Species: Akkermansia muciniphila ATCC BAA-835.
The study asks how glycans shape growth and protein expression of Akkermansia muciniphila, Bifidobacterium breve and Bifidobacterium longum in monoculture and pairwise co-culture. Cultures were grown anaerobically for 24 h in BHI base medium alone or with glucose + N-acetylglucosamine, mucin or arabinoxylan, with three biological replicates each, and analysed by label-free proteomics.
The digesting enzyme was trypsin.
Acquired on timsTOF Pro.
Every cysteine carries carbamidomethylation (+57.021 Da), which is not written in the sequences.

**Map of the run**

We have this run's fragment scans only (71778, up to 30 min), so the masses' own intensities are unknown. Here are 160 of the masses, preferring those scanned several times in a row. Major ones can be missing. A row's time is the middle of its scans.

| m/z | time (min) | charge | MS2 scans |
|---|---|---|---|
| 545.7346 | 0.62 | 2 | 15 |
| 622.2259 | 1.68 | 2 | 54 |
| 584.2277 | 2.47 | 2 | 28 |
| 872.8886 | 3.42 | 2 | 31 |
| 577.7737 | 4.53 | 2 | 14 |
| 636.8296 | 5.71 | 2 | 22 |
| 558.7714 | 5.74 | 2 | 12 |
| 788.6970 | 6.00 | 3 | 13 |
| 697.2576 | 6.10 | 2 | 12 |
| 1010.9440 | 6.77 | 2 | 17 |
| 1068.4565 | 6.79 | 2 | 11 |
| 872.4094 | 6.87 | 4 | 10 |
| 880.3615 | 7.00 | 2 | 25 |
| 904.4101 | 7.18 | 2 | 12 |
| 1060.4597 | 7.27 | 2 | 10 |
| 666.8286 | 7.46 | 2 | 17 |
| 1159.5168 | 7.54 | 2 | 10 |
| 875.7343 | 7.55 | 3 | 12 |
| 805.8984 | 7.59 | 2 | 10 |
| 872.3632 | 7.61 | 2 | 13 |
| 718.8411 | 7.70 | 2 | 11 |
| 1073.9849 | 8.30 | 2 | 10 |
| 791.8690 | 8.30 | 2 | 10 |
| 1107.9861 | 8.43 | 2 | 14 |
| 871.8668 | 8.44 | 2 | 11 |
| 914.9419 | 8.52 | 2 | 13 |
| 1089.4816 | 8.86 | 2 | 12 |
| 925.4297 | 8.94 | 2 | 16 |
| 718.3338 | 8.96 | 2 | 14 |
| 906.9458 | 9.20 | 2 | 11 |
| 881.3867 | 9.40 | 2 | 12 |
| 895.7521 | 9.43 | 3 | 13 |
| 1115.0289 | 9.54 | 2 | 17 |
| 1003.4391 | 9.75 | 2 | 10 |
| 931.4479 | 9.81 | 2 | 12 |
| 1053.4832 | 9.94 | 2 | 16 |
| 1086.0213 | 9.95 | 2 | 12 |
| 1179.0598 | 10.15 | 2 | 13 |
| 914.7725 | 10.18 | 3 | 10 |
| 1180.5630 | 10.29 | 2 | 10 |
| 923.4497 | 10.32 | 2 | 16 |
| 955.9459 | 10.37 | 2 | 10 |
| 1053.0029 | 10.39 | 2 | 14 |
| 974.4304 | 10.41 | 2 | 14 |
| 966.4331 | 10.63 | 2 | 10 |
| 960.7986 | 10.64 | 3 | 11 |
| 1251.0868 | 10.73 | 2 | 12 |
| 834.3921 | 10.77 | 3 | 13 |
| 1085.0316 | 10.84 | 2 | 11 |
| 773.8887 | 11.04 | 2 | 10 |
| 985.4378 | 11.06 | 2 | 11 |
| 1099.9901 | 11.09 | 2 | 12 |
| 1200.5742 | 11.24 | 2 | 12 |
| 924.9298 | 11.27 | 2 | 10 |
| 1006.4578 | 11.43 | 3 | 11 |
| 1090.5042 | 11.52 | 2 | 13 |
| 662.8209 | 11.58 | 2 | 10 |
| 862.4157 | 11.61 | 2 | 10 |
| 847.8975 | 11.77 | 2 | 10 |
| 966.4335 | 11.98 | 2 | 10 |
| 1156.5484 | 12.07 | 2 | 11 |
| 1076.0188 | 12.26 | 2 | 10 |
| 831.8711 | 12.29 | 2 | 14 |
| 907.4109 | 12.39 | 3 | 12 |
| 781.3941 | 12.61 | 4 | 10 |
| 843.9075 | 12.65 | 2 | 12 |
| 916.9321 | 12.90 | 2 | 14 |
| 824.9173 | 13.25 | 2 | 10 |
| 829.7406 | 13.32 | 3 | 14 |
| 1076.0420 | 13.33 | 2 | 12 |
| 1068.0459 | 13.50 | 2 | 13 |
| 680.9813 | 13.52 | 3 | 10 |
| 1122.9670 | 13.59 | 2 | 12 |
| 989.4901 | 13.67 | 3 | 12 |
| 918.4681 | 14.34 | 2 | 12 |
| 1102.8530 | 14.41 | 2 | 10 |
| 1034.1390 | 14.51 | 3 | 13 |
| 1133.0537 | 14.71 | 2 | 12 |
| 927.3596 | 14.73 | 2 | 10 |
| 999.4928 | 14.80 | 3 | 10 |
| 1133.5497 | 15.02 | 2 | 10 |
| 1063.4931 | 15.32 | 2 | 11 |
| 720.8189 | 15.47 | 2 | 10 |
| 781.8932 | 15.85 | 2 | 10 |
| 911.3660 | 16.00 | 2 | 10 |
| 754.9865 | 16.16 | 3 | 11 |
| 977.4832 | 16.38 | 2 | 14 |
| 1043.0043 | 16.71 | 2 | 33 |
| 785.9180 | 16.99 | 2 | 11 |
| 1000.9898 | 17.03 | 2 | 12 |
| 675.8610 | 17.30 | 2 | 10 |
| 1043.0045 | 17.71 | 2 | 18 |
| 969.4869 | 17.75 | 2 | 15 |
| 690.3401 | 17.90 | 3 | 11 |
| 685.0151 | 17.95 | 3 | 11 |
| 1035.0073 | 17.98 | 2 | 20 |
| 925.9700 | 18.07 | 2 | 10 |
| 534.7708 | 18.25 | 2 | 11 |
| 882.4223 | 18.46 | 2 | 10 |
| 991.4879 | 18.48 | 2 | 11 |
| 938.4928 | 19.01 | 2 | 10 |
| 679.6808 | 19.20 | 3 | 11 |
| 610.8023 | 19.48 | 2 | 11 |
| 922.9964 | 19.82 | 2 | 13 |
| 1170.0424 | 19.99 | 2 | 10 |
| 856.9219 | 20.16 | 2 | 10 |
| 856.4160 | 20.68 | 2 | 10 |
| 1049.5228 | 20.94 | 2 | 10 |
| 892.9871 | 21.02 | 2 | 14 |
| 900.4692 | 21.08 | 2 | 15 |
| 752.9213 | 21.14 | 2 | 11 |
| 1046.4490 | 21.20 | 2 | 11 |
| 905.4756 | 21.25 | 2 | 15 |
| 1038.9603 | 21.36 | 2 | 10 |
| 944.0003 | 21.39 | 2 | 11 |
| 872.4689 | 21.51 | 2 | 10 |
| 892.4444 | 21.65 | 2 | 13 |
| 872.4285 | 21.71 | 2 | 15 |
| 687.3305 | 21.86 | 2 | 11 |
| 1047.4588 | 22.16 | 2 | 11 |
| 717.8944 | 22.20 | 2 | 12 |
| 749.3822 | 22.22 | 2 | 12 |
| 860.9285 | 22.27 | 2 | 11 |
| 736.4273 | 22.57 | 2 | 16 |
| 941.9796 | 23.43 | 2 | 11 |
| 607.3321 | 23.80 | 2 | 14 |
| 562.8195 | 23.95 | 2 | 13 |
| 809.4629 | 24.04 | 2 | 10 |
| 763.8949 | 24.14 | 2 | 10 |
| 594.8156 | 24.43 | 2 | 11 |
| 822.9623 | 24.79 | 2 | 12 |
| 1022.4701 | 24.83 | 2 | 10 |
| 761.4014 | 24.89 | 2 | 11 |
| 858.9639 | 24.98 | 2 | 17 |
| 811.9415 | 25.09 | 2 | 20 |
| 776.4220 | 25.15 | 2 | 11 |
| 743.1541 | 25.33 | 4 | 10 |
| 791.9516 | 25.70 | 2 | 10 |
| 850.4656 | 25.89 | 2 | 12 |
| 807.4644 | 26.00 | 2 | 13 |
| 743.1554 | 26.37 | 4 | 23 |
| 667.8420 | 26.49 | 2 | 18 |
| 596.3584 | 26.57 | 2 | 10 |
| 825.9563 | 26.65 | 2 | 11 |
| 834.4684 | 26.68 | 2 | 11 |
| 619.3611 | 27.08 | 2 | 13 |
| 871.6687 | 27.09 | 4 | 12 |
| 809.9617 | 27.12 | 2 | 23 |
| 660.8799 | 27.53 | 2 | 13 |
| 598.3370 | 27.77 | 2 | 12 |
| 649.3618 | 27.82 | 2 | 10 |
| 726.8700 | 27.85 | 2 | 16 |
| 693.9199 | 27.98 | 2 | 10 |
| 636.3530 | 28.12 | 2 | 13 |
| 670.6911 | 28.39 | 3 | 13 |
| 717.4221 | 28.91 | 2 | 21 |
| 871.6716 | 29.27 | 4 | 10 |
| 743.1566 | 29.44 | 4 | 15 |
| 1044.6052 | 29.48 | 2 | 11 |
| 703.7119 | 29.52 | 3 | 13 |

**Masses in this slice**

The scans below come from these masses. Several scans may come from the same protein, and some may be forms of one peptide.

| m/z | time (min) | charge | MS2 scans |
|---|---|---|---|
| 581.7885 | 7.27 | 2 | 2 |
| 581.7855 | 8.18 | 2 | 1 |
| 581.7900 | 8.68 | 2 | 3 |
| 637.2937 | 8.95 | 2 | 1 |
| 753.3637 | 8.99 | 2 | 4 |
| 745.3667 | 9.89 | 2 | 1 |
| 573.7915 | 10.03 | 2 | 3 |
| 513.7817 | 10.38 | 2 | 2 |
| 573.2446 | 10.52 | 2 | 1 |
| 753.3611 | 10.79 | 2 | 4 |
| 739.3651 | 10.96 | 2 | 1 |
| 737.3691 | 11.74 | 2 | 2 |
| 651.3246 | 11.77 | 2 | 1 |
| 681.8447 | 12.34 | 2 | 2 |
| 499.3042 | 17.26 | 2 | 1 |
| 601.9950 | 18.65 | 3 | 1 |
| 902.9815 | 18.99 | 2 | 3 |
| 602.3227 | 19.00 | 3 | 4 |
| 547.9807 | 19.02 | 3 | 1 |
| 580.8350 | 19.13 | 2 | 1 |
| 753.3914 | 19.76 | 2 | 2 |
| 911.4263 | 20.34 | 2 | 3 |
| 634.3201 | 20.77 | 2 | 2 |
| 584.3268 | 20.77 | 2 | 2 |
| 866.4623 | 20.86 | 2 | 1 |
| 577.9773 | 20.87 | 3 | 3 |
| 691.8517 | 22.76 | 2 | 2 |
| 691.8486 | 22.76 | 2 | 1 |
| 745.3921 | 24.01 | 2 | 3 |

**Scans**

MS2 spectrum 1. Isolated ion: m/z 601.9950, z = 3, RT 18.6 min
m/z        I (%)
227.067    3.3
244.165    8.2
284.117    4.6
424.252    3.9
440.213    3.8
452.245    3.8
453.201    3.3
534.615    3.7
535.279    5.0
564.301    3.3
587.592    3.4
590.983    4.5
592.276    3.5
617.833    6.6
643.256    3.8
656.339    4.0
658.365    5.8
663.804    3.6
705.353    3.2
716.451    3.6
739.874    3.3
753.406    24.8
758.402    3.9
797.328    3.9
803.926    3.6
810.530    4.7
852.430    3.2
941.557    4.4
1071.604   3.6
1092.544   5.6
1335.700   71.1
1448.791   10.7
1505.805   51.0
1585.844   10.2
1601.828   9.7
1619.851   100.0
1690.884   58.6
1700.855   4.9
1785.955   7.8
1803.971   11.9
Leading candidate: LANGLTYFIRPNAEPK
Certainty: firm
What each peak is: y2 = 244.17 | b5-NH3 = 452.25 | y15(3+) = 564.30 | y10(2+) = 617.83 | y13(2+) = 753.41 | y9 = 1071.60 | y11 = 1335.70 | y12 = 1448.79 | y13 = 1505.81 | y14-H2O = 1601.83 | y14 = 1619.85 | y15 = 1690.88 | precursor = 1803.97

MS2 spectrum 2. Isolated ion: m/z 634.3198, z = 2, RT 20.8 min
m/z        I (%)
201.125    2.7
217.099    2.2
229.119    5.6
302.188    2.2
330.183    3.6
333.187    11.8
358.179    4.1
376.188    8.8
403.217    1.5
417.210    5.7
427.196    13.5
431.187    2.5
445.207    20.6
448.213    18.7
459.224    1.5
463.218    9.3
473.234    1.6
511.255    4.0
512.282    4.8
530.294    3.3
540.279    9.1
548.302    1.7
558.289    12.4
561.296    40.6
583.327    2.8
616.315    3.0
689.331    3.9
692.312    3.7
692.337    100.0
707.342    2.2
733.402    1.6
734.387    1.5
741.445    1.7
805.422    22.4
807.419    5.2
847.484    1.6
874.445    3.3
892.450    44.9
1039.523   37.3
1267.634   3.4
Leading candidate: EVFSIMLDGTR
Certainty: firm
What each peak is: a2 = 201.13 | b2 = 229.12 | y3 = 333.19 | b3-H2O = 358.18 | b3 = 376.19 | y7(2+) = 403.22 | y4-NH3 = 431.19 | b4-H2O = 445.21 | y4 = 448.21 | b4 = 463.22 | y9-H2O(2+) = 511.26 | b5-H2O = 558.29 | y5 = 561.30 | b6-H2O = 689.33 | y6 = 692.34 | b6 = 707.34 | y7 = 805.42 | y8-H2O = 874.45 | y8 = 892.45 | y9 = 1039.52 | precursor = 1267.63

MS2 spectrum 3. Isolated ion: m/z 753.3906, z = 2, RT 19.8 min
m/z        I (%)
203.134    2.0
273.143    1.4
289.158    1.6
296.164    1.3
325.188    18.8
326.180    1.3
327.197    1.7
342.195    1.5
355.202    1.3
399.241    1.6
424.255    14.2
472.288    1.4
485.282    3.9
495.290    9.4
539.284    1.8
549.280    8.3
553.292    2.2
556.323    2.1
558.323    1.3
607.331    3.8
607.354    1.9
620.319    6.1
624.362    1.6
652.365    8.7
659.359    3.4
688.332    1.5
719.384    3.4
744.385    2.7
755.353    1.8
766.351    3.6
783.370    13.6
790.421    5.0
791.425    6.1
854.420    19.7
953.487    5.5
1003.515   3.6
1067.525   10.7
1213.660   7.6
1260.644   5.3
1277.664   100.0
Leading candidate: DIPLNVAYAM(+15.99)LNR
Certainty: firm
What each peak is: y2 = 289.16 | int(PLN) = 325.19 | int(PLNV) = 424.26 | y4-CH4SO = 485.28 | int(PLNVA) = 495.29 | y4 = 549.28 | b5 = 553.29 | y5 = 620.32 | b6 = 652.37 | y6-CH4SO = 719.38 | precursor-H2O(2+) = 744.39 | y6-NH3 = 766.35 | y6 = 783.37 | y7-CH4SO = 790.42 | y7 = 854.42 | y8 = 953.49 | y9 = 1067.53 | y11-CH4SO = 1213.66 | y11-NH3 = 1260.64 | y11 = 1277.66

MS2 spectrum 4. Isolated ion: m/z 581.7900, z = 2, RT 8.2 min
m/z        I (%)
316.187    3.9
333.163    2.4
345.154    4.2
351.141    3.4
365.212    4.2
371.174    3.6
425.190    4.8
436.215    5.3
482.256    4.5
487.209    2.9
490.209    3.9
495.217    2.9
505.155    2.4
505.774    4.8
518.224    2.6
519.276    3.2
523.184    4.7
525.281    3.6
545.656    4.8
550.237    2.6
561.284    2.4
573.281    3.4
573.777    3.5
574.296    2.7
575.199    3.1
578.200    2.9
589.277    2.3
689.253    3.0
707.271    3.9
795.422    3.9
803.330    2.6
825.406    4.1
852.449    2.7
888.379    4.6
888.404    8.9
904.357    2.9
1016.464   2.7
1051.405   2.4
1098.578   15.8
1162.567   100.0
Leading candidate: RGEM(+15.99)VPAMQK
Certainty: good
What each peak is: b4 = 490.21 | b5-CH4SO = 525.28 | a5 = 561.28 | precursor-NH3(2+) = 573.28 | precursor-NH3(2+) isotope = 573.78 | y5 = 574.30 | b5 = 589.28 | b8 = 888.40 | b9 = 1016.46 | precursor = 1162.57

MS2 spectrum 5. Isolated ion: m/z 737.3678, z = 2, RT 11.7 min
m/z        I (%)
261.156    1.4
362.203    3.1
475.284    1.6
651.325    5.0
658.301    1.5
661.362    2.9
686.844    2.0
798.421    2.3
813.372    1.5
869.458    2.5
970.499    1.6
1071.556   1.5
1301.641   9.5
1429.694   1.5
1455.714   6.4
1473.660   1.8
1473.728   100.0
Leading candidate: TATETTAHWITNK
Certainty: firm
What each peak is: y2 = 261.16 | y3 = 362.20 | y4 = 475.28 | y11(2+) = 651.33 | b7-H2O = 658.30 | y5 = 661.36 | y12(2+) = 686.84 | y6 = 798.42 | b8 = 813.37 | y7 = 869.46 | y8 = 970.50 | y9 = 1071.56 | y11 = 1301.64 | precursor = 1473.73

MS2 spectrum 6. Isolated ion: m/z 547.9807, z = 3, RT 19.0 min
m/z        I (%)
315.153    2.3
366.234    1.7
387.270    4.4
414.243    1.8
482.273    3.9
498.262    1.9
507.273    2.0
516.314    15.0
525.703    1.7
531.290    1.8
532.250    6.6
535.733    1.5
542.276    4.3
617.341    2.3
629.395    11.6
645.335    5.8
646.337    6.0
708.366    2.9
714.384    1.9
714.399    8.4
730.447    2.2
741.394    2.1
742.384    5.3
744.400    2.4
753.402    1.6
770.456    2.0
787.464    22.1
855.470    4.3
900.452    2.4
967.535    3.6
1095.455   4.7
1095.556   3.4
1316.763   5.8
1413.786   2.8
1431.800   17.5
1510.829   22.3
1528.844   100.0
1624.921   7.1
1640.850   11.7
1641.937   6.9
Leading candidate: IPDRYPIGTLEVIR
Certainty: firm
What each peak is: y3 = 387.27 | b4 = 482.27 | b9-H2O(2+) = 498.26 | b9(2+) = 507.27 | y4 = 516.31 | int(PDRY) = 532.25 | a5 = 617.34 | y5 = 629.40 | b5 = 645.34 | y6 = 730.45 | b6 = 742.38 | y7 = 787.46 | b7 = 855.47 | y11 = 1316.76 | y12-H2O = 1413.79 | y12 = 1431.80 | y13-H2O = 1510.83 | y13 = 1528.84 | precursor = 1641.94

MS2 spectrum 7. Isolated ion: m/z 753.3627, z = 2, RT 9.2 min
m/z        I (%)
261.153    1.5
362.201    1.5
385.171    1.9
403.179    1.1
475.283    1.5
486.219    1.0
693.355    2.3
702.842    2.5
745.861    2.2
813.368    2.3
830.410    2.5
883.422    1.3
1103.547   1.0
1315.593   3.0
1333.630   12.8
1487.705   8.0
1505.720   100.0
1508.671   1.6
Compared with scan 5, the neutral mass is about 31.99 Da heavier. The peaks in common include scan 5's b8, y2, y3 and y4. Shifted by that mass, divided by the ion's charge: that scan's y5 to 693.36, y6 to 830.41, y9 to 1103.55, y11 to 1333.63, y12(2+) to 702.84.
Leading candidate: TATETTAHW(+31.99)ITNK
Certainty: good
What each peak is: y2 = 261.15 | y3 = 362.20 | b4-H2O = 385.17 | b4 = 403.18 | y4 = 475.28 | b5-H2O = 486.22 | y5 = 693.36 | y12(2+) = 702.84 | b8 = 813.37 | y6 = 830.41 | y7-H2O = 883.42 | y9 = 1103.55 | y11 = 1333.63 | precursor = 1505.72

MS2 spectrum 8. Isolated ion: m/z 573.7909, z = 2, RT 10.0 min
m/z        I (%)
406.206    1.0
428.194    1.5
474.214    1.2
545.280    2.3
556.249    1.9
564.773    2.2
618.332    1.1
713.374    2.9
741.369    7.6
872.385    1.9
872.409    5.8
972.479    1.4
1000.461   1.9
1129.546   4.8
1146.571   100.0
Against scan 4, this peptide measures about 16.00 Da lighter. Shifted by that mass: scan 4's b4 to 474.21, b8 to 872.41, b9 to 1000.46.
Leading candidate: RGEMVPAMQK
Certainty: good
What each peak is: y3 = 406.21 | b8-NH3(2+) = 428.19 | b4 = 474.21 | b5-NH3 = 556.25 | a7 = 713.37 | b7 = 741.37 | b8 = 872.41 | y9-H2O = 972.48 | b9 = 1000.46 | precursor = 1146.57

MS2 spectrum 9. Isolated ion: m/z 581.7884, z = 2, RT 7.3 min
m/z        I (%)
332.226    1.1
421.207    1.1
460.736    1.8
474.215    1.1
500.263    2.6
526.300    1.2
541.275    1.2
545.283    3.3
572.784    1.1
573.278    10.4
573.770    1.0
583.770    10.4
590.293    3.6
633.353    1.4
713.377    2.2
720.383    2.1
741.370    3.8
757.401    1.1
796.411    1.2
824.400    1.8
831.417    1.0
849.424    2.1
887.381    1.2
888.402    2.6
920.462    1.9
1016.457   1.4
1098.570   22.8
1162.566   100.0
Relative to scan 8, this peptide measures about 16.00 Da heavier. Recurring here: scan 8's b4 and b7. Shifted by that mass: scan 8's b8 to 888.40, b9 to 1016.46.
Leading candidate: RGEMVPAM(+15.99)QK
Certainty: good
What each peak is: b4 = 474.22 | a5 = 545.28 | precursor-H2O(2+) = 572.78 | b5 = 573.28 | y5 = 590.29 | a7 = 713.38 | b7 = 741.37 | b8-CH4SO = 824.40 | b8 = 888.40 | b9 = 1016.46 | precursor = 1162.57

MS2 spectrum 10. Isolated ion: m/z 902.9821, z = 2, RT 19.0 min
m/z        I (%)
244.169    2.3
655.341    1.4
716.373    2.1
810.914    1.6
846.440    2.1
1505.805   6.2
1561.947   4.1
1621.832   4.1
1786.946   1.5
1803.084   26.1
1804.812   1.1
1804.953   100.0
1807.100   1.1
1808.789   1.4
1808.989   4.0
Leading candidate: LAN(+0.98)GLTYFIRPNAEPK
Certainty: good
What each peak is: y2 = 244.17 | y6 = 655.34 | y14(2+) = 810.91 | y15(2+) = 846.44 | y13 = 1505.81 | precursor = 1804.95

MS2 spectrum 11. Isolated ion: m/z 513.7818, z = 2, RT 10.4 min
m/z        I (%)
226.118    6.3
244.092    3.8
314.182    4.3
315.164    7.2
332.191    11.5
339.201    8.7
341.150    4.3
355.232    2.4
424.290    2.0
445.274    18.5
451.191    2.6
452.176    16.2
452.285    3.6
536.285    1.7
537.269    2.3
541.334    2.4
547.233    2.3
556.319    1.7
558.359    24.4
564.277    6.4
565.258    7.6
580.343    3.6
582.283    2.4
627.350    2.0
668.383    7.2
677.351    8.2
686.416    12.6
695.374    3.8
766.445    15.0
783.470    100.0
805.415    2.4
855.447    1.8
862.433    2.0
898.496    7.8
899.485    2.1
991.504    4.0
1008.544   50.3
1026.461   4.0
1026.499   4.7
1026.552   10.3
Leading candidate: QDPQLIQGK
Certainty: firm
What each peak is: int(PQ) = 226.12 | b2 = 244.09 | y3-H2O = 314.18 | y3-NH3 = 315.16 | y3 = 332.19 | int(PQL) = 339.20 | int(QLI) = 355.23 | y4 = 445.27 | b4-H2O = 451.19 | b4-NH3 = 452.18 | int(PQLI) = 452.29 | y5-NH3 = 541.33 | y5 = 558.36 | b5-H2O = 564.28 | b5-NH3 = 565.26 | int(PQLIQ) = 580.34 | b5 = 582.28 | y6 = 686.42 | b6 = 695.37 | y7-NH3 = 766.45 | y7 = 783.47 | b7-H2O = 805.42 | b8-H2O = 862.43 | y8 = 898.50 | precursor = 1026.55

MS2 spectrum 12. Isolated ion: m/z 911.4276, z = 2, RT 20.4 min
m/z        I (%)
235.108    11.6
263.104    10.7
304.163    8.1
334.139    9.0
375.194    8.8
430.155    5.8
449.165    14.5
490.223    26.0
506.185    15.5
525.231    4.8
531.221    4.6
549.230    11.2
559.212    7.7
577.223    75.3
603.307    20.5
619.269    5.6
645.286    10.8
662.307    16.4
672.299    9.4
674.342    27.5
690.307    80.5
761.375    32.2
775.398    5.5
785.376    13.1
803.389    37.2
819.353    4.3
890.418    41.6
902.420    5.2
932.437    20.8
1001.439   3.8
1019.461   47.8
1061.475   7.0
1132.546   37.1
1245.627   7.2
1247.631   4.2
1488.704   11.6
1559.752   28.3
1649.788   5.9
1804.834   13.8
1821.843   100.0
Leading candidate: DFADGALLEESAIDAER
Certainty: firm
What each peak is: a2 = 235.11 | b2 = 263.10 | y2 = 304.16 | b3 = 334.14 | y3 = 375.19 | b4 = 449.17 | y4 = 490.22 | b5 = 506.19 | a6 = 549.23 | b6-H2O = 559.21 | b6 = 577.22 | y5 = 603.31 | a7 = 662.31 | b7-H2O = 672.30 | y6 = 674.34 | b7 = 690.31 | y7 = 761.38 | a8 = 775.40 | b8-H2O = 785.38 | b8 = 803.39 | y8 = 890.42 | precursor-H2O(2+) = 902.42 | b9 = 932.44 | y9-H2O = 1001.44 | y9 = 1019.46 | b10 = 1061.48 | y10 = 1132.55 | y11 = 1245.63 | y14 = 1488.70 | y15 = 1559.75 | precursor = 1821.84

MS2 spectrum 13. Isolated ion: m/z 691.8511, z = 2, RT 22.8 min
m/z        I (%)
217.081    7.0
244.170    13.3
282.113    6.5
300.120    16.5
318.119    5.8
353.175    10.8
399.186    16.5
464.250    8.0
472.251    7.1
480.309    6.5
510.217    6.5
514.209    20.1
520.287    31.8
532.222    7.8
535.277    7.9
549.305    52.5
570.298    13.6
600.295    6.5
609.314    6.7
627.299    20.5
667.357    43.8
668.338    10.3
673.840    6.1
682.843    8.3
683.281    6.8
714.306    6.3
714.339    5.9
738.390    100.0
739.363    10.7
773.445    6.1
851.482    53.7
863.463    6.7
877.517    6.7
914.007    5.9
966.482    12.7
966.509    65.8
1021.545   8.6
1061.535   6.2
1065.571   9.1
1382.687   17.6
Leading candidate: ESTVDLAFTIMR
Certainty: firm
What each peak is: b2 = 217.08 | b3-H2O = 300.12 | b4-H2O = 399.19 | b5-H2O = 514.21 | y4 = 520.29 | b5 = 532.22 | b6-H2O = 627.30 | y5 = 667.36 | precursor-H2O(2+) = 682.84 | y6 = 738.39 | y7 = 851.48 | y8 = 966.51 | y9 = 1065.57 | precursor = 1382.69

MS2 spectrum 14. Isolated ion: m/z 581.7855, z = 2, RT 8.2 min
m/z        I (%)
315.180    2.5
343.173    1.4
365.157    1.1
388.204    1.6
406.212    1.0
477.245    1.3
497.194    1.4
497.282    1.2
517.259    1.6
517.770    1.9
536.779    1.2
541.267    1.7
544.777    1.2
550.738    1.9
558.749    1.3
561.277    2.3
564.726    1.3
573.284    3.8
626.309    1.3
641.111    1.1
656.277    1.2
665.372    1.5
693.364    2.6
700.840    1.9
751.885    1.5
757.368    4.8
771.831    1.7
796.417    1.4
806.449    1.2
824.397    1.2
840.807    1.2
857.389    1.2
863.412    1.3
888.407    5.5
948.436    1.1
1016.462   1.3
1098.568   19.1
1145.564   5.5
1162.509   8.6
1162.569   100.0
Relative to scan 8, the neutral mass is about 15.99 Da heavier. Recurring here: that scan's y3. Shifted by that mass: scan 8's b7 to 757.37, b8 to 888.41, b9 to 1016.46.
Leading candidate: RGEM(+15.99)VPAMQK
Certainty: good
What each peak is: a3 = 315.18 | b3 = 343.17 | y3-H2O = 388.20 | y3 = 406.21 | y4 = 477.25 | precursor-NH3(2+) = 573.28 | b7-CH4SO = 693.36 | b7 = 757.37 | b8 = 888.41 | b9 = 1016.46 | precursor = 1162.57

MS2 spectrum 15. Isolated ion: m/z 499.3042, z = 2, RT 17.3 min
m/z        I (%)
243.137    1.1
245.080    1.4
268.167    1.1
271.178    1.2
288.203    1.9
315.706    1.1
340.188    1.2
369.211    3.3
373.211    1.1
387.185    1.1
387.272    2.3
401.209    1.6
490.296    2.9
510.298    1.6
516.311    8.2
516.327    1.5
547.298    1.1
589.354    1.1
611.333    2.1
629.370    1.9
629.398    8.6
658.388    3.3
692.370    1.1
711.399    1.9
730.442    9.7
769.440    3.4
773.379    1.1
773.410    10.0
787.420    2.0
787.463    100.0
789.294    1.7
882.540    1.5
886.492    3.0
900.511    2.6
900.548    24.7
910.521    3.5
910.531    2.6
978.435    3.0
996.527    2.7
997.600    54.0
Compared with scan 6, the neutral mass is about 644.33 Da lighter. Shared peaks include that scan's y3, y4, y5, y6 and y7.
Leading candidate: PIGTLEVIR
Certainty: firm
What each peak is: b3 = 268.17 | y2-NH3 = 271.18 | y2 = 288.20 | b4 = 369.21 | y3 = 387.27 | precursor-H2O(2+) = 490.30 | y4 = 516.31 | b6 = 611.33 | y5 = 629.40 | y6 = 730.44 | y7 = 787.46 | y8-H2O = 882.54 | y8 = 900.55 | precursor = 997.60

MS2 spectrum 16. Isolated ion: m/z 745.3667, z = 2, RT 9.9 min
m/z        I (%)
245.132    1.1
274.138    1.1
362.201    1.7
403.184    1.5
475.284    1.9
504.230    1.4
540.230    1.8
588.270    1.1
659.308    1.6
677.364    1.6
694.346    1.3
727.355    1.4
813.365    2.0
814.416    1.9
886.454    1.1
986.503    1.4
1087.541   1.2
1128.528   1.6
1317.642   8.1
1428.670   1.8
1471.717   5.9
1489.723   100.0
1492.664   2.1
Against scan 5, the neutral mass is about 16.00 Da heavier. Recurring here: that scan's b8, y3 and y4. Moved by the same mass: that scan's y5 to 677.36, y6 to 814.42, y8 to 986.50, y9 to 1087.54, y11 to 1317.64.
Leading candidate: TATETTAHW(+15.99)ITNK
Certainty: good
What each peak is: b3 = 274.14 | y3 = 362.20 | b4 = 403.18 | y4 = 475.28 | b5 = 504.23 | y5 = 677.36 | b8 = 813.37 | y6 = 814.42 | y8 = 986.50 | y9 = 1087.54 | b10 = 1128.53 | y11 = 1317.64 | precursor = 1489.72

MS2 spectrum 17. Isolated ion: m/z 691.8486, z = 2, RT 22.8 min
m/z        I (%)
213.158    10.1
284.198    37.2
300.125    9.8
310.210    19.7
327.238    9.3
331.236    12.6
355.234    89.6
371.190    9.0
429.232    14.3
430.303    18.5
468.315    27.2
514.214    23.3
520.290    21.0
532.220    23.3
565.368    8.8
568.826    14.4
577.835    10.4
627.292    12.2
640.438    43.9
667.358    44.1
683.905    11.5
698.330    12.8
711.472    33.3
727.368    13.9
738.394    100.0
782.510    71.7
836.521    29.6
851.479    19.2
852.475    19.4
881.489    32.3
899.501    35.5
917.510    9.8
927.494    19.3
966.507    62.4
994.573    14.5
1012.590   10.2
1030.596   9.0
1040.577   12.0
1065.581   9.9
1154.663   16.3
Same precursor as scan 13 and at about the same time. The peaks in common include scan 13's b5, y4, y5, y6, y7, y8 and y9.
Leading candidate: ESTVDLAFTIMR
Certainty: firm
What each peak is: int(TVDL) = 429.23 | b5-H2O = 514.21 | y4 = 520.29 | b5 = 532.22 | b6-H2O = 627.29 | y5 = 667.36 | b7-H2O = 698.33 | y6 = 738.39 | y7 = 851.48 | y7 isotope = 852.48 | y8 = 966.51 | y9 = 1065.58

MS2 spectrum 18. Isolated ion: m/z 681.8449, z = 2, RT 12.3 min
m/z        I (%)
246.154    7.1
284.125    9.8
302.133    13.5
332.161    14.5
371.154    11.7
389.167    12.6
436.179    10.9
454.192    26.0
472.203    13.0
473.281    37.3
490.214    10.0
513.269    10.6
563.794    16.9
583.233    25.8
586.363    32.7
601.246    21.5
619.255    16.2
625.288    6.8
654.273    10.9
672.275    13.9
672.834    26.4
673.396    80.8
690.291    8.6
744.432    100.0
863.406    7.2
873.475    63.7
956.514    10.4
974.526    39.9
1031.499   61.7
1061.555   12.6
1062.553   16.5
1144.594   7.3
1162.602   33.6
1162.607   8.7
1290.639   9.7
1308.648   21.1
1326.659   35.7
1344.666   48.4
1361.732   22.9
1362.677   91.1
Leading candidate: EATSTEASINIAR
Certainty: firm
What each peak is: y2 = 246.15 | b3-H2O = 284.13 | b3 = 302.13 | b4-H2O = 371.15 | b4 = 389.17 | b5-H2O = 472.20 | y4 = 473.28 | b5 = 490.21 | y5 = 586.36 | b6-H2O = 601.25 | b6 = 619.26 | b7-H2O = 672.28 | precursor-H2O(2+) = 672.83 | y6 = 673.40 | b7 = 690.29 | y7 = 744.43 | y8 = 873.48 | y9-H2O = 956.51 | y9 = 974.53 | y10 = 1061.56 | y10 isotope = 1062.55 | y11-H2O = 1144.59 | y11 = 1162.61 | precursor = 1362.68

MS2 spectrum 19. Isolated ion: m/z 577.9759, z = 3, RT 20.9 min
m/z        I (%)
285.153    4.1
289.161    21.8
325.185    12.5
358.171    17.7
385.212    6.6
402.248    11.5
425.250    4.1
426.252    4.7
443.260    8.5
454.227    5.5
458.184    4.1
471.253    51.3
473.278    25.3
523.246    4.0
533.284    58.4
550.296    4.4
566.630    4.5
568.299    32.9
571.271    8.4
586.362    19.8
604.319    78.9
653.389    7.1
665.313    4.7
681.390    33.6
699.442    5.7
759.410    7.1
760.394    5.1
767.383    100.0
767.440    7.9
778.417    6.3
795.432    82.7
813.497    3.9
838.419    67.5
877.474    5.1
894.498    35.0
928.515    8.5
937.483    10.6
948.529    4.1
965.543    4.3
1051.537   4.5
Leading candidate: NKDIPLNVAYAMLNR
Certainty: firm
What each peak is: int(NVA) = 285.15 | y2 = 289.16 | int(PLN) = 325.19 | b3 = 358.17 | y3-NH3 = 385.21 | y3 = 402.25 | a4 = 443.26 | b4-NH3 = 454.23 | b4 = 471.25 | y4 = 533.28 | b5-H2O = 550.30 | b5 = 568.30 | y5 = 604.32 | b6 = 681.39 | y6 = 767.38 | a7 = 767.44 | b7 = 795.43 | y7 = 838.42 | b8-NH3 = 877.47 | b8 = 894.50 | y8 = 937.48 | b9 = 965.54 | y9 = 1051.54
Likely interfering peptide: DLDNLLALNR/2 at m/z 578.82, with b4 = 458.18 | y4 = 473.28 | b5 = 571.27 | y5 = 586.36 | y8 = 928.52

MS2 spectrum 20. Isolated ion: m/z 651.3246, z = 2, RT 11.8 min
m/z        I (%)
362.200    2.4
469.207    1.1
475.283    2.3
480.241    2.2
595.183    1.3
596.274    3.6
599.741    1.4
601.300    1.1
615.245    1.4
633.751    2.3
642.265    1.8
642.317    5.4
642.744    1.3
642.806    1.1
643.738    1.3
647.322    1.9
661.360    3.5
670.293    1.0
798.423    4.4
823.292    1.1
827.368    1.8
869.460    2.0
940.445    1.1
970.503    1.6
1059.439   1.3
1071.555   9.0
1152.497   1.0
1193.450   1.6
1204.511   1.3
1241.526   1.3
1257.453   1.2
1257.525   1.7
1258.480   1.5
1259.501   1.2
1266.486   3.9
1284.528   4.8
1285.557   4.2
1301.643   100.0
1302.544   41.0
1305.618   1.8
Against scan 5, the neutral mass is about 172.09 Da lighter. Recurring here: that scan's y3, y4, y5, y6, y7, y8 and y9.
Leading candidate: TETTAHWITNK
Certainty: firm
What each peak is: y3 = 362.20 | y4 = 475.28 | precursor-H2O(2+) = 642.32 | precursor-NH3(2+) = 642.81 | y5 = 661.36 | y6 = 798.42 | b7 = 827.37 | y7 = 869.46 | b8 = 940.45 | y8 = 970.50 | y9 = 1071.56 | precursor = 1301.64

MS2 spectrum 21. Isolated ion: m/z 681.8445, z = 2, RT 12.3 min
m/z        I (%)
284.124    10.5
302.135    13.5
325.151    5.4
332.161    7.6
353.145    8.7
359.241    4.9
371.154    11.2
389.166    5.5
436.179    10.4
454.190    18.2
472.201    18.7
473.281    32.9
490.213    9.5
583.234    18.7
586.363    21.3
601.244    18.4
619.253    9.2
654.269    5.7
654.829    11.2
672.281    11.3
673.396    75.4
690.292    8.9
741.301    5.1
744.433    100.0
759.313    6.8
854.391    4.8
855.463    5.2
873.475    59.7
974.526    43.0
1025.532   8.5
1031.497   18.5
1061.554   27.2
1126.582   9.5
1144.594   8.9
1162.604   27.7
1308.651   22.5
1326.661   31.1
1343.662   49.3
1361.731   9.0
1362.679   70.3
Same precursor as scan 18 and at about the same time. Recurring here: that scan's y4, y5, y6, y7, y8, y9, y10 and y11.
Leading candidate: EATSTEASINIAR
Certainty: firm
What each peak is: b3-H2O = 284.12 | b3 = 302.14 | y3 = 359.24 | b4-H2O = 371.15 | b4 = 389.17 | b5-H2O = 472.20 | y4 = 473.28 | b5 = 490.21 | y5 = 586.36 | b6-H2O = 601.24 | b6 = 619.25 | b7-H2O = 672.28 | y6 = 673.40 | b7 = 690.29 | y7 = 744.43 | b8-H2O = 759.31 | y8-H2O = 855.46 | y8 = 873.48 | y9 = 974.53 | y10 = 1061.55 | y11-H2O = 1144.59 | y11 = 1162.60 | precursor = 1362.68

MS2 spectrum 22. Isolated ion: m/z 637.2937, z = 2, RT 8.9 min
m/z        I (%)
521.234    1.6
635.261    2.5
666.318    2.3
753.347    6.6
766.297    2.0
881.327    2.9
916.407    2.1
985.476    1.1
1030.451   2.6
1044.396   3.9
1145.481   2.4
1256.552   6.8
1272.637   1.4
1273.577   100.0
Leading candidate: KDNYSFQTDR
Certainty: good
What each peak is: b4 = 521.23 | y5 = 666.32 | y6 = 753.35 | y7 = 916.41 | y8 = 1030.45 | y9 = 1145.48 | precursor = 1273.58

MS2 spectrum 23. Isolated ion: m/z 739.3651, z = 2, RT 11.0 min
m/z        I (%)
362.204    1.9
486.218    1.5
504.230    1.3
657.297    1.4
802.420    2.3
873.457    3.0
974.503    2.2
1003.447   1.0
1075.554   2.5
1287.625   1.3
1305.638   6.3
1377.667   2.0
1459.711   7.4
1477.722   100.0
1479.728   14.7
Against scan 5, this peptide measures about 3.99 Da heavier. Recurring here: scan 5's y3. Moved by the same mass: scan 5's y6 to 802.42, y7 to 873.46, y8 to 974.50, y9 to 1075.55, y11 to 1305.64.
Leading candidate: TATETTAHW(+3.99)ITNK
Certainty: good
What each peak is: y3 = 362.20 | b5-H2O = 486.22 | b5 = 504.23 | y6 = 802.42 | y7 = 873.46 | y8 = 974.50 | b9 = 1003.45 | y9 = 1075.55 | y11-H2O = 1287.63 | y11 = 1305.64 | precursor = 1477.72

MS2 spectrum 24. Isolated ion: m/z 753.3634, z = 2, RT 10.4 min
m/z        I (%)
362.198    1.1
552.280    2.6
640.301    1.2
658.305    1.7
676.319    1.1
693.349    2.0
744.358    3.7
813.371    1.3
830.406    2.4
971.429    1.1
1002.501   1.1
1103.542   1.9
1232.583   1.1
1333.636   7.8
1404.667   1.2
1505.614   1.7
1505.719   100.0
Same precursor as scan 7. Recurring here: that scan's b8, y3, y5, y6, y9 and y11.
Leading candidate: TATETTAHW(+31.99)ITNK
Certainty: good
What each peak is: y3 = 362.20 | y9(2+) = 552.28 | b7-H2O = 658.31 | b7 = 676.32 | y5 = 693.35 | precursor-H2O(2+) = 744.36 | b8 = 813.37 | y6 = 830.41 | y8 = 1002.50 | y9 = 1103.54 | y10 = 1232.58 | y11 = 1333.64 | y12 = 1404.67 | precursor = 1505.72

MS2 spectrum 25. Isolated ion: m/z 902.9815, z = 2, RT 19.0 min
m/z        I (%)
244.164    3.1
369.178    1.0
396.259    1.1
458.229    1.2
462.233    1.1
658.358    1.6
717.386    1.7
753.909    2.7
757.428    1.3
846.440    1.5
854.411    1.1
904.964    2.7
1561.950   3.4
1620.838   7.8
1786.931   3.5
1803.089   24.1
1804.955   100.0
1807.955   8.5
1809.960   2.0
Leading candidate: LANGLTYFIRPN(+0.98)AEPK
Certainty: speculative
Alternative assignments: LAN(+0.98)GLTYFIRPNAEPK, speculative
The site of the modification is ambiguous.
What each peak is (first sequence): y2 = 244.16 | y13(2+) = 753.91 | y15(2+) = 846.44 | y14 = 1620.84 | precursor = 1804.96

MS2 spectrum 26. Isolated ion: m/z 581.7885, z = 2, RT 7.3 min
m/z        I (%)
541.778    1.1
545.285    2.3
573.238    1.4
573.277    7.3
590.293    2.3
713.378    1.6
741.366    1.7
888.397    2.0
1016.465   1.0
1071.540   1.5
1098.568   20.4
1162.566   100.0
Same precursor as scan 9 and at about the same time. The peaks in common include that scan's b5, b7, b8, b9 and y5.
Leading candidate: RGEMVPAM(+15.99)QK
Certainty: good
What each peak is: a5 = 545.29 | b5 = 573.28 | y5 = 590.29 | b7 = 741.37 | b8 = 888.40 | b9 = 1016.47 | precursor = 1162.57

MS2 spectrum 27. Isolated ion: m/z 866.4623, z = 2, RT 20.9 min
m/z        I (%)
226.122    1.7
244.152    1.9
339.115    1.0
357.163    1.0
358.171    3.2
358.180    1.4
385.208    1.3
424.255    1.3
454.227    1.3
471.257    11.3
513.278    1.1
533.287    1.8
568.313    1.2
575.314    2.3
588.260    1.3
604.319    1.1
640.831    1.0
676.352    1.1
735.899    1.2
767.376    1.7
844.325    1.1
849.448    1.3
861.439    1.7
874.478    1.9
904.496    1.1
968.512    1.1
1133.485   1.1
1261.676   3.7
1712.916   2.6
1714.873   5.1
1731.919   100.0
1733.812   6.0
The same neutral mass as scan 19, at another charge and at about the same time. Shared peaks include scan 19's b3, b4, y4, y5 and y6.
Leading candidate: NKDIPLNVAYAMLNR
Certainty: good
What each peak is: b2-NH3 = 226.12 | b3 = 358.17 | b4-NH3 = 454.23 | b4 = 471.26 | y4 = 533.29 | b5 = 568.31 | y5 = 604.32 | y6 = 767.38 | y11 = 1261.68 | precursor = 1731.92

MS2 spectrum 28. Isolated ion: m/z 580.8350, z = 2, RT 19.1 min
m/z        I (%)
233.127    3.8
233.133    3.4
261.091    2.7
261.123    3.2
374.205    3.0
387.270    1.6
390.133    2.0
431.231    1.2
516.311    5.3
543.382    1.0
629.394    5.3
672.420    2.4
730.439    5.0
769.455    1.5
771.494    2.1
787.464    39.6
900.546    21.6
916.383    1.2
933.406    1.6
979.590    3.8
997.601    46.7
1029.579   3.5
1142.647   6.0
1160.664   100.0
Compared with scan 15, the neutral mass is about 163.06 Da heavier. The peaks in common include scan 15's y3, y4, y5, y6, y7 and y8. Moved by the same mass: scan 15's b3 to 431.23 (b4 here).
Leading candidate: YPIGTLEVIR
Certainty: firm
What each peak is: a2 = 233.13 | b2 = 261.12 | b3 = 374.21 | y3 = 387.27 | b4 = 431.23 | y4 = 516.31 | y5 = 629.39 | y6 = 730.44 | y7-H2O = 769.46 | y7 = 787.46 | y8 = 900.55 | y9-H2O = 979.59 | y9 = 997.60 | precursor = 1160.66
Likely interfering peptide: MEEVEIIGIK/2 at m/z 580.81, with b2 = 261.09 | b3 = 390.13 | y5 = 543.38 | y7 = 771.49 | y9 = 1029.58

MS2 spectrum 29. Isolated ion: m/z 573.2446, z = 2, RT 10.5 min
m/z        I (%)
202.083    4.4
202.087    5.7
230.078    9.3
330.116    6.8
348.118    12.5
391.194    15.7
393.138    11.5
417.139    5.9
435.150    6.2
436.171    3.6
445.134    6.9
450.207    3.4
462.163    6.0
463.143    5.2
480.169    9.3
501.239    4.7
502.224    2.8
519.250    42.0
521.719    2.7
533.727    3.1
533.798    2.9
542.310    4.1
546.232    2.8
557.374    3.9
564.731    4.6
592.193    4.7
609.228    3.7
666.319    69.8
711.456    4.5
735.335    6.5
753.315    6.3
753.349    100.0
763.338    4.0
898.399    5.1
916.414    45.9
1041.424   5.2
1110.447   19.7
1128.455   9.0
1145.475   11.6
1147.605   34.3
Relative to scan 22, the neutral mass is about 128.10 Da lighter. The peaks in common include that scan's y5, y6 and y7. Moved by the same mass: that scan's b4 to 393.14 (b3 here).
Leading candidate: DNYSFQTDR
Certainty: firm
What each peak is: a2 = 202.08 | b2 = 230.08 | y3 = 391.19 | b3 = 393.14 | b4-H2O = 462.16 | b4-NH3 = 463.14 | b4 = 480.17 | y4-H2O = 501.24 | y4-NH3 = 502.22 | y4 = 519.25 | precursor-NH3(2+) = 564.73 | b5-H2O = 609.23 | y5 = 666.32 | y6-H2O = 735.34 | y6 = 753.35 | y7-H2O = 898.40 | y7 = 916.41 | precursor = 1145.48

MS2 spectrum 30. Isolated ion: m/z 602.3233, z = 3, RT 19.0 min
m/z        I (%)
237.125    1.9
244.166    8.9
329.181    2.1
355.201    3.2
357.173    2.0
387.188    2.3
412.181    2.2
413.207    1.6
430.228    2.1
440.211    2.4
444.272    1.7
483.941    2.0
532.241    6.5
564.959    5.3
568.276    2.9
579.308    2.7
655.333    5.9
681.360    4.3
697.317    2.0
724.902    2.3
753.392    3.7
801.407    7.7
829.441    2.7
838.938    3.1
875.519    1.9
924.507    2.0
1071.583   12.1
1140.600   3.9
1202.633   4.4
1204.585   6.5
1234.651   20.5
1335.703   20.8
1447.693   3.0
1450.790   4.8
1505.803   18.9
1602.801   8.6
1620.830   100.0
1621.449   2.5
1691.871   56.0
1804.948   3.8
Same neutral mass as scan 10, in a different charge state and at about the same time. Recurring here: that scan's y2, y6 and y13.
Leading candidate: LAN(+0.98)GLTYFIRPNAEPK
Certainty: good
What each peak is: y2 = 244.17 | a4 = 329.18 | y3-H2O = 355.20 | b4 = 357.17 | int(N(+0.98)GLT) = 387.19 | int(TYF) = 412.18 | y6 = 655.33 | b12(2+) = 681.36 | y12(2+) = 724.90 | y13(2+) = 753.39 | y8 = 924.51 | y9 = 1071.58 | y10 = 1234.65 | y11 = 1335.70 | y13 = 1505.80 | y14-H2O = 1602.80 | y14 = 1620.83 | y15 = 1691.87 | precursor = 1804.95

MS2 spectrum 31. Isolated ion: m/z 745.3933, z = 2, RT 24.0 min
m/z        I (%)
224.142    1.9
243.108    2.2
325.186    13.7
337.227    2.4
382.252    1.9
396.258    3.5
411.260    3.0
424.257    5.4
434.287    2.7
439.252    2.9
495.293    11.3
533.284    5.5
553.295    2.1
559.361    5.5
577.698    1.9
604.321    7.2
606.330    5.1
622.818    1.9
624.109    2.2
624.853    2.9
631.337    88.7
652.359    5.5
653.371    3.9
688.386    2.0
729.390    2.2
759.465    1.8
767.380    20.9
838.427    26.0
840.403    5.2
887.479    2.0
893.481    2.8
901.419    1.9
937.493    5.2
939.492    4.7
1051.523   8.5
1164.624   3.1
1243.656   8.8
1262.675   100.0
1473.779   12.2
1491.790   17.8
Against scan 3, this peptide measures about 15.99 Da lighter. Shared peaks include scan 3's b5 and b6. Shifted by that mass: that scan's y4 to 533.28, y5 to 604.32, y6 to 767.38, y7 to 838.43, y8 to 937.49.
Leading candidate: DIPLNVAYAMLNR
Certainty: firm
What each peak is: int(PLN) = 325.19 | a4 = 411.26 | b4 = 439.25 | int(PLNVA) = 495.29 | y4 = 533.28 | b5 = 553.30 | y5 = 604.32 | y11-NH3(2+) = 622.82 | y11(2+) = 631.34 | b6 = 652.36 | y6 = 767.38 | y7 = 838.43 | y8 = 937.49 | b9-H2O = 939.49 | y9 = 1051.52 | y10 = 1164.62

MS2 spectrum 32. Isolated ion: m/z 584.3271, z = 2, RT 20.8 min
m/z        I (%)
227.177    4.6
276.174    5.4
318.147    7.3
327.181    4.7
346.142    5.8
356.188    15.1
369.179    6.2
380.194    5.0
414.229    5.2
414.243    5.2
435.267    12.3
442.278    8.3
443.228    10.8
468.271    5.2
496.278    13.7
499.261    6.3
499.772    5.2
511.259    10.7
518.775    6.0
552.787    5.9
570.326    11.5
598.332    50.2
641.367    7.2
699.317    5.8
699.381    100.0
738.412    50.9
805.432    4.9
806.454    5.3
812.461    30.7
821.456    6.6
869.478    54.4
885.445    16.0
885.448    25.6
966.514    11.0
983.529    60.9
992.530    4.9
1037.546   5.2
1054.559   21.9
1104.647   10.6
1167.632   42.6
Against scan 1, this peptide measures about 636.32 Da lighter. Moved by the same mass: scan 1's y11 to 699.38 (y5 here), y12 to 812.46 (y6 here), y13 to 869.48 (y7 here), y14 to 983.53 (y8 here), y15 to 1054.56 (y9 here).
Leading candidate: LANGLTYFIR
Certainty: firm
What each peak is: b4 = 356.19 | y3 = 435.27 | y9-H2O(2+) = 518.78 | b6 = 570.33 | y4 = 598.33 | y5 = 699.38 | y6 = 812.46 | y7 = 869.48 | y8-NH3 = 966.51 | y8 = 983.53 | y9-NH3 = 1037.55 | y9 = 1054.56

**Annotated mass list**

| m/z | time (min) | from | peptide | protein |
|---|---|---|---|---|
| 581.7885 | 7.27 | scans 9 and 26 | RGEMVPAM(+15.99)QK | Peptidase M16 domain protein (B2UPD6) |
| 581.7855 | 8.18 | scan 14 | RGEM(+15.99)VPAMQK | Peptidase M16 domain protein (B2UPD6) |
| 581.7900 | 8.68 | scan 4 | RGEM(+15.99)VPAMQK | Peptidase M16 domain protein (B2UPD6) |
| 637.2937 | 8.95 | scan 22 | KDNYSFQTDR | Peptidase M16 domain protein (B2UPD6) |
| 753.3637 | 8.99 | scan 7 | TATETTAHW(+31.99)ITNK | Peptidase M16 domain protein (B2UPD6) |
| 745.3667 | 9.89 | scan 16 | TATETTAHW(+15.99)ITNK | Peptidase M16 domain protein (B2UPD6) |
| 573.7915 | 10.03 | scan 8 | RGEMVPAMQK | Peptidase M16 domain protein (B2UPD6) |
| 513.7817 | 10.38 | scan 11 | QDPQLIQGK | Peptidase M16 domain protein (B2UPD6) |
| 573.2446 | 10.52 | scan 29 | DNYSFQTDR | Peptidase M16 domain protein (B2UPD6) |
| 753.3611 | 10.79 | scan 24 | TATETTAHW(+31.99)ITNK | Peptidase M16 domain protein (B2UPD6) |
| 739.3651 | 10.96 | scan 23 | TATETTAHW(+3.99)ITNK | Peptidase M16 domain protein (B2UPD6) |
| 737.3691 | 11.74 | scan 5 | TATETTAHWITNK | Peptidase M16 domain protein (B2UPD6) |
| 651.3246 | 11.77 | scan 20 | TETTAHWITNK | Peptidase M16 domain protein (B2UPD6) |
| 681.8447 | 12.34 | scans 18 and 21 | EATSTEASINIAR | Peptidase M16 domain protein (B2UPD6) |
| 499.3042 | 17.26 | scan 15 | PIGTLEVIR | Peptidase M16 domain protein (B2UPD6) |
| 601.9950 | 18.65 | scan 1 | LANGLTYFIRPNAEPK | Peptidase M16 domain protein (B2UPD6) |
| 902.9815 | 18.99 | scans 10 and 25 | LAN(+0.98)GLTYFIRPNAEPK | Peptidase M16 domain protein (B2UPD6) |
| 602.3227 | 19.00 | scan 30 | LAN(+0.98)GLTYFIRPNAEPK | Peptidase M16 domain protein (B2UPD6) |
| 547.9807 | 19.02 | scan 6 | IPDRYPIGTLEVIR | Peptidase M16 domain protein (B2UPD6) |
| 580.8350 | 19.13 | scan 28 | YPIGTLEVIR | Peptidase M16 domain protein (B2UPD6) |
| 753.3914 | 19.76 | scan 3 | DIPLNVAYAM(+15.99)LNR | Peptidase M16 domain protein (B2UPD6) |
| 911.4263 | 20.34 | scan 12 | DFADGALLEESAIDAER | Peptidase M16 domain protein (B2UPD6) |
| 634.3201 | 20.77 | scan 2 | EVFSIMLDGTR | Peptidase M16 domain protein (B2UPD6) |
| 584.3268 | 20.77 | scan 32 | LANGLTYFIR | Peptidase M16 domain protein (B2UPD6) |
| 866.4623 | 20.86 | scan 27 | NKDIPLNVAYAMLNR | Peptidase M16 domain protein (B2UPD6) |
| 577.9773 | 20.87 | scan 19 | NKDIPLNVAYAMLNR | Peptidase M16 domain protein (B2UPD6) |
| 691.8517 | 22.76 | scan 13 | ESTVDLAFTIMR | Peptidase M16 domain protein (B2UPD6) |
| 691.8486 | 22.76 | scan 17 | ESTVDLAFTIMR | Peptidase M16 domain protein (B2UPD6) |
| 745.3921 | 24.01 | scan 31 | DIPLNVAYAMLNR | Peptidase M16 domain protein (B2UPD6) |

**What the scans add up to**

- Scans 1, 2, 3, 4, 5, 6, 7, 8, 9, 10, 11, 12, 13, 14, 15, 16, 17, 18, 19, 20, 21, 22, 23, 24, 26, 27, 28, 29, 30, 31 and 32: 17 peptides of Peptidase M16 domain protein (Amuc_0576, B2UPD6). These scans cover residues 10-34, 74-83, 112-140, 160-184, 230-239, 244-269 and 282-296 of its 1442 residues. Scan 25 may belong here too.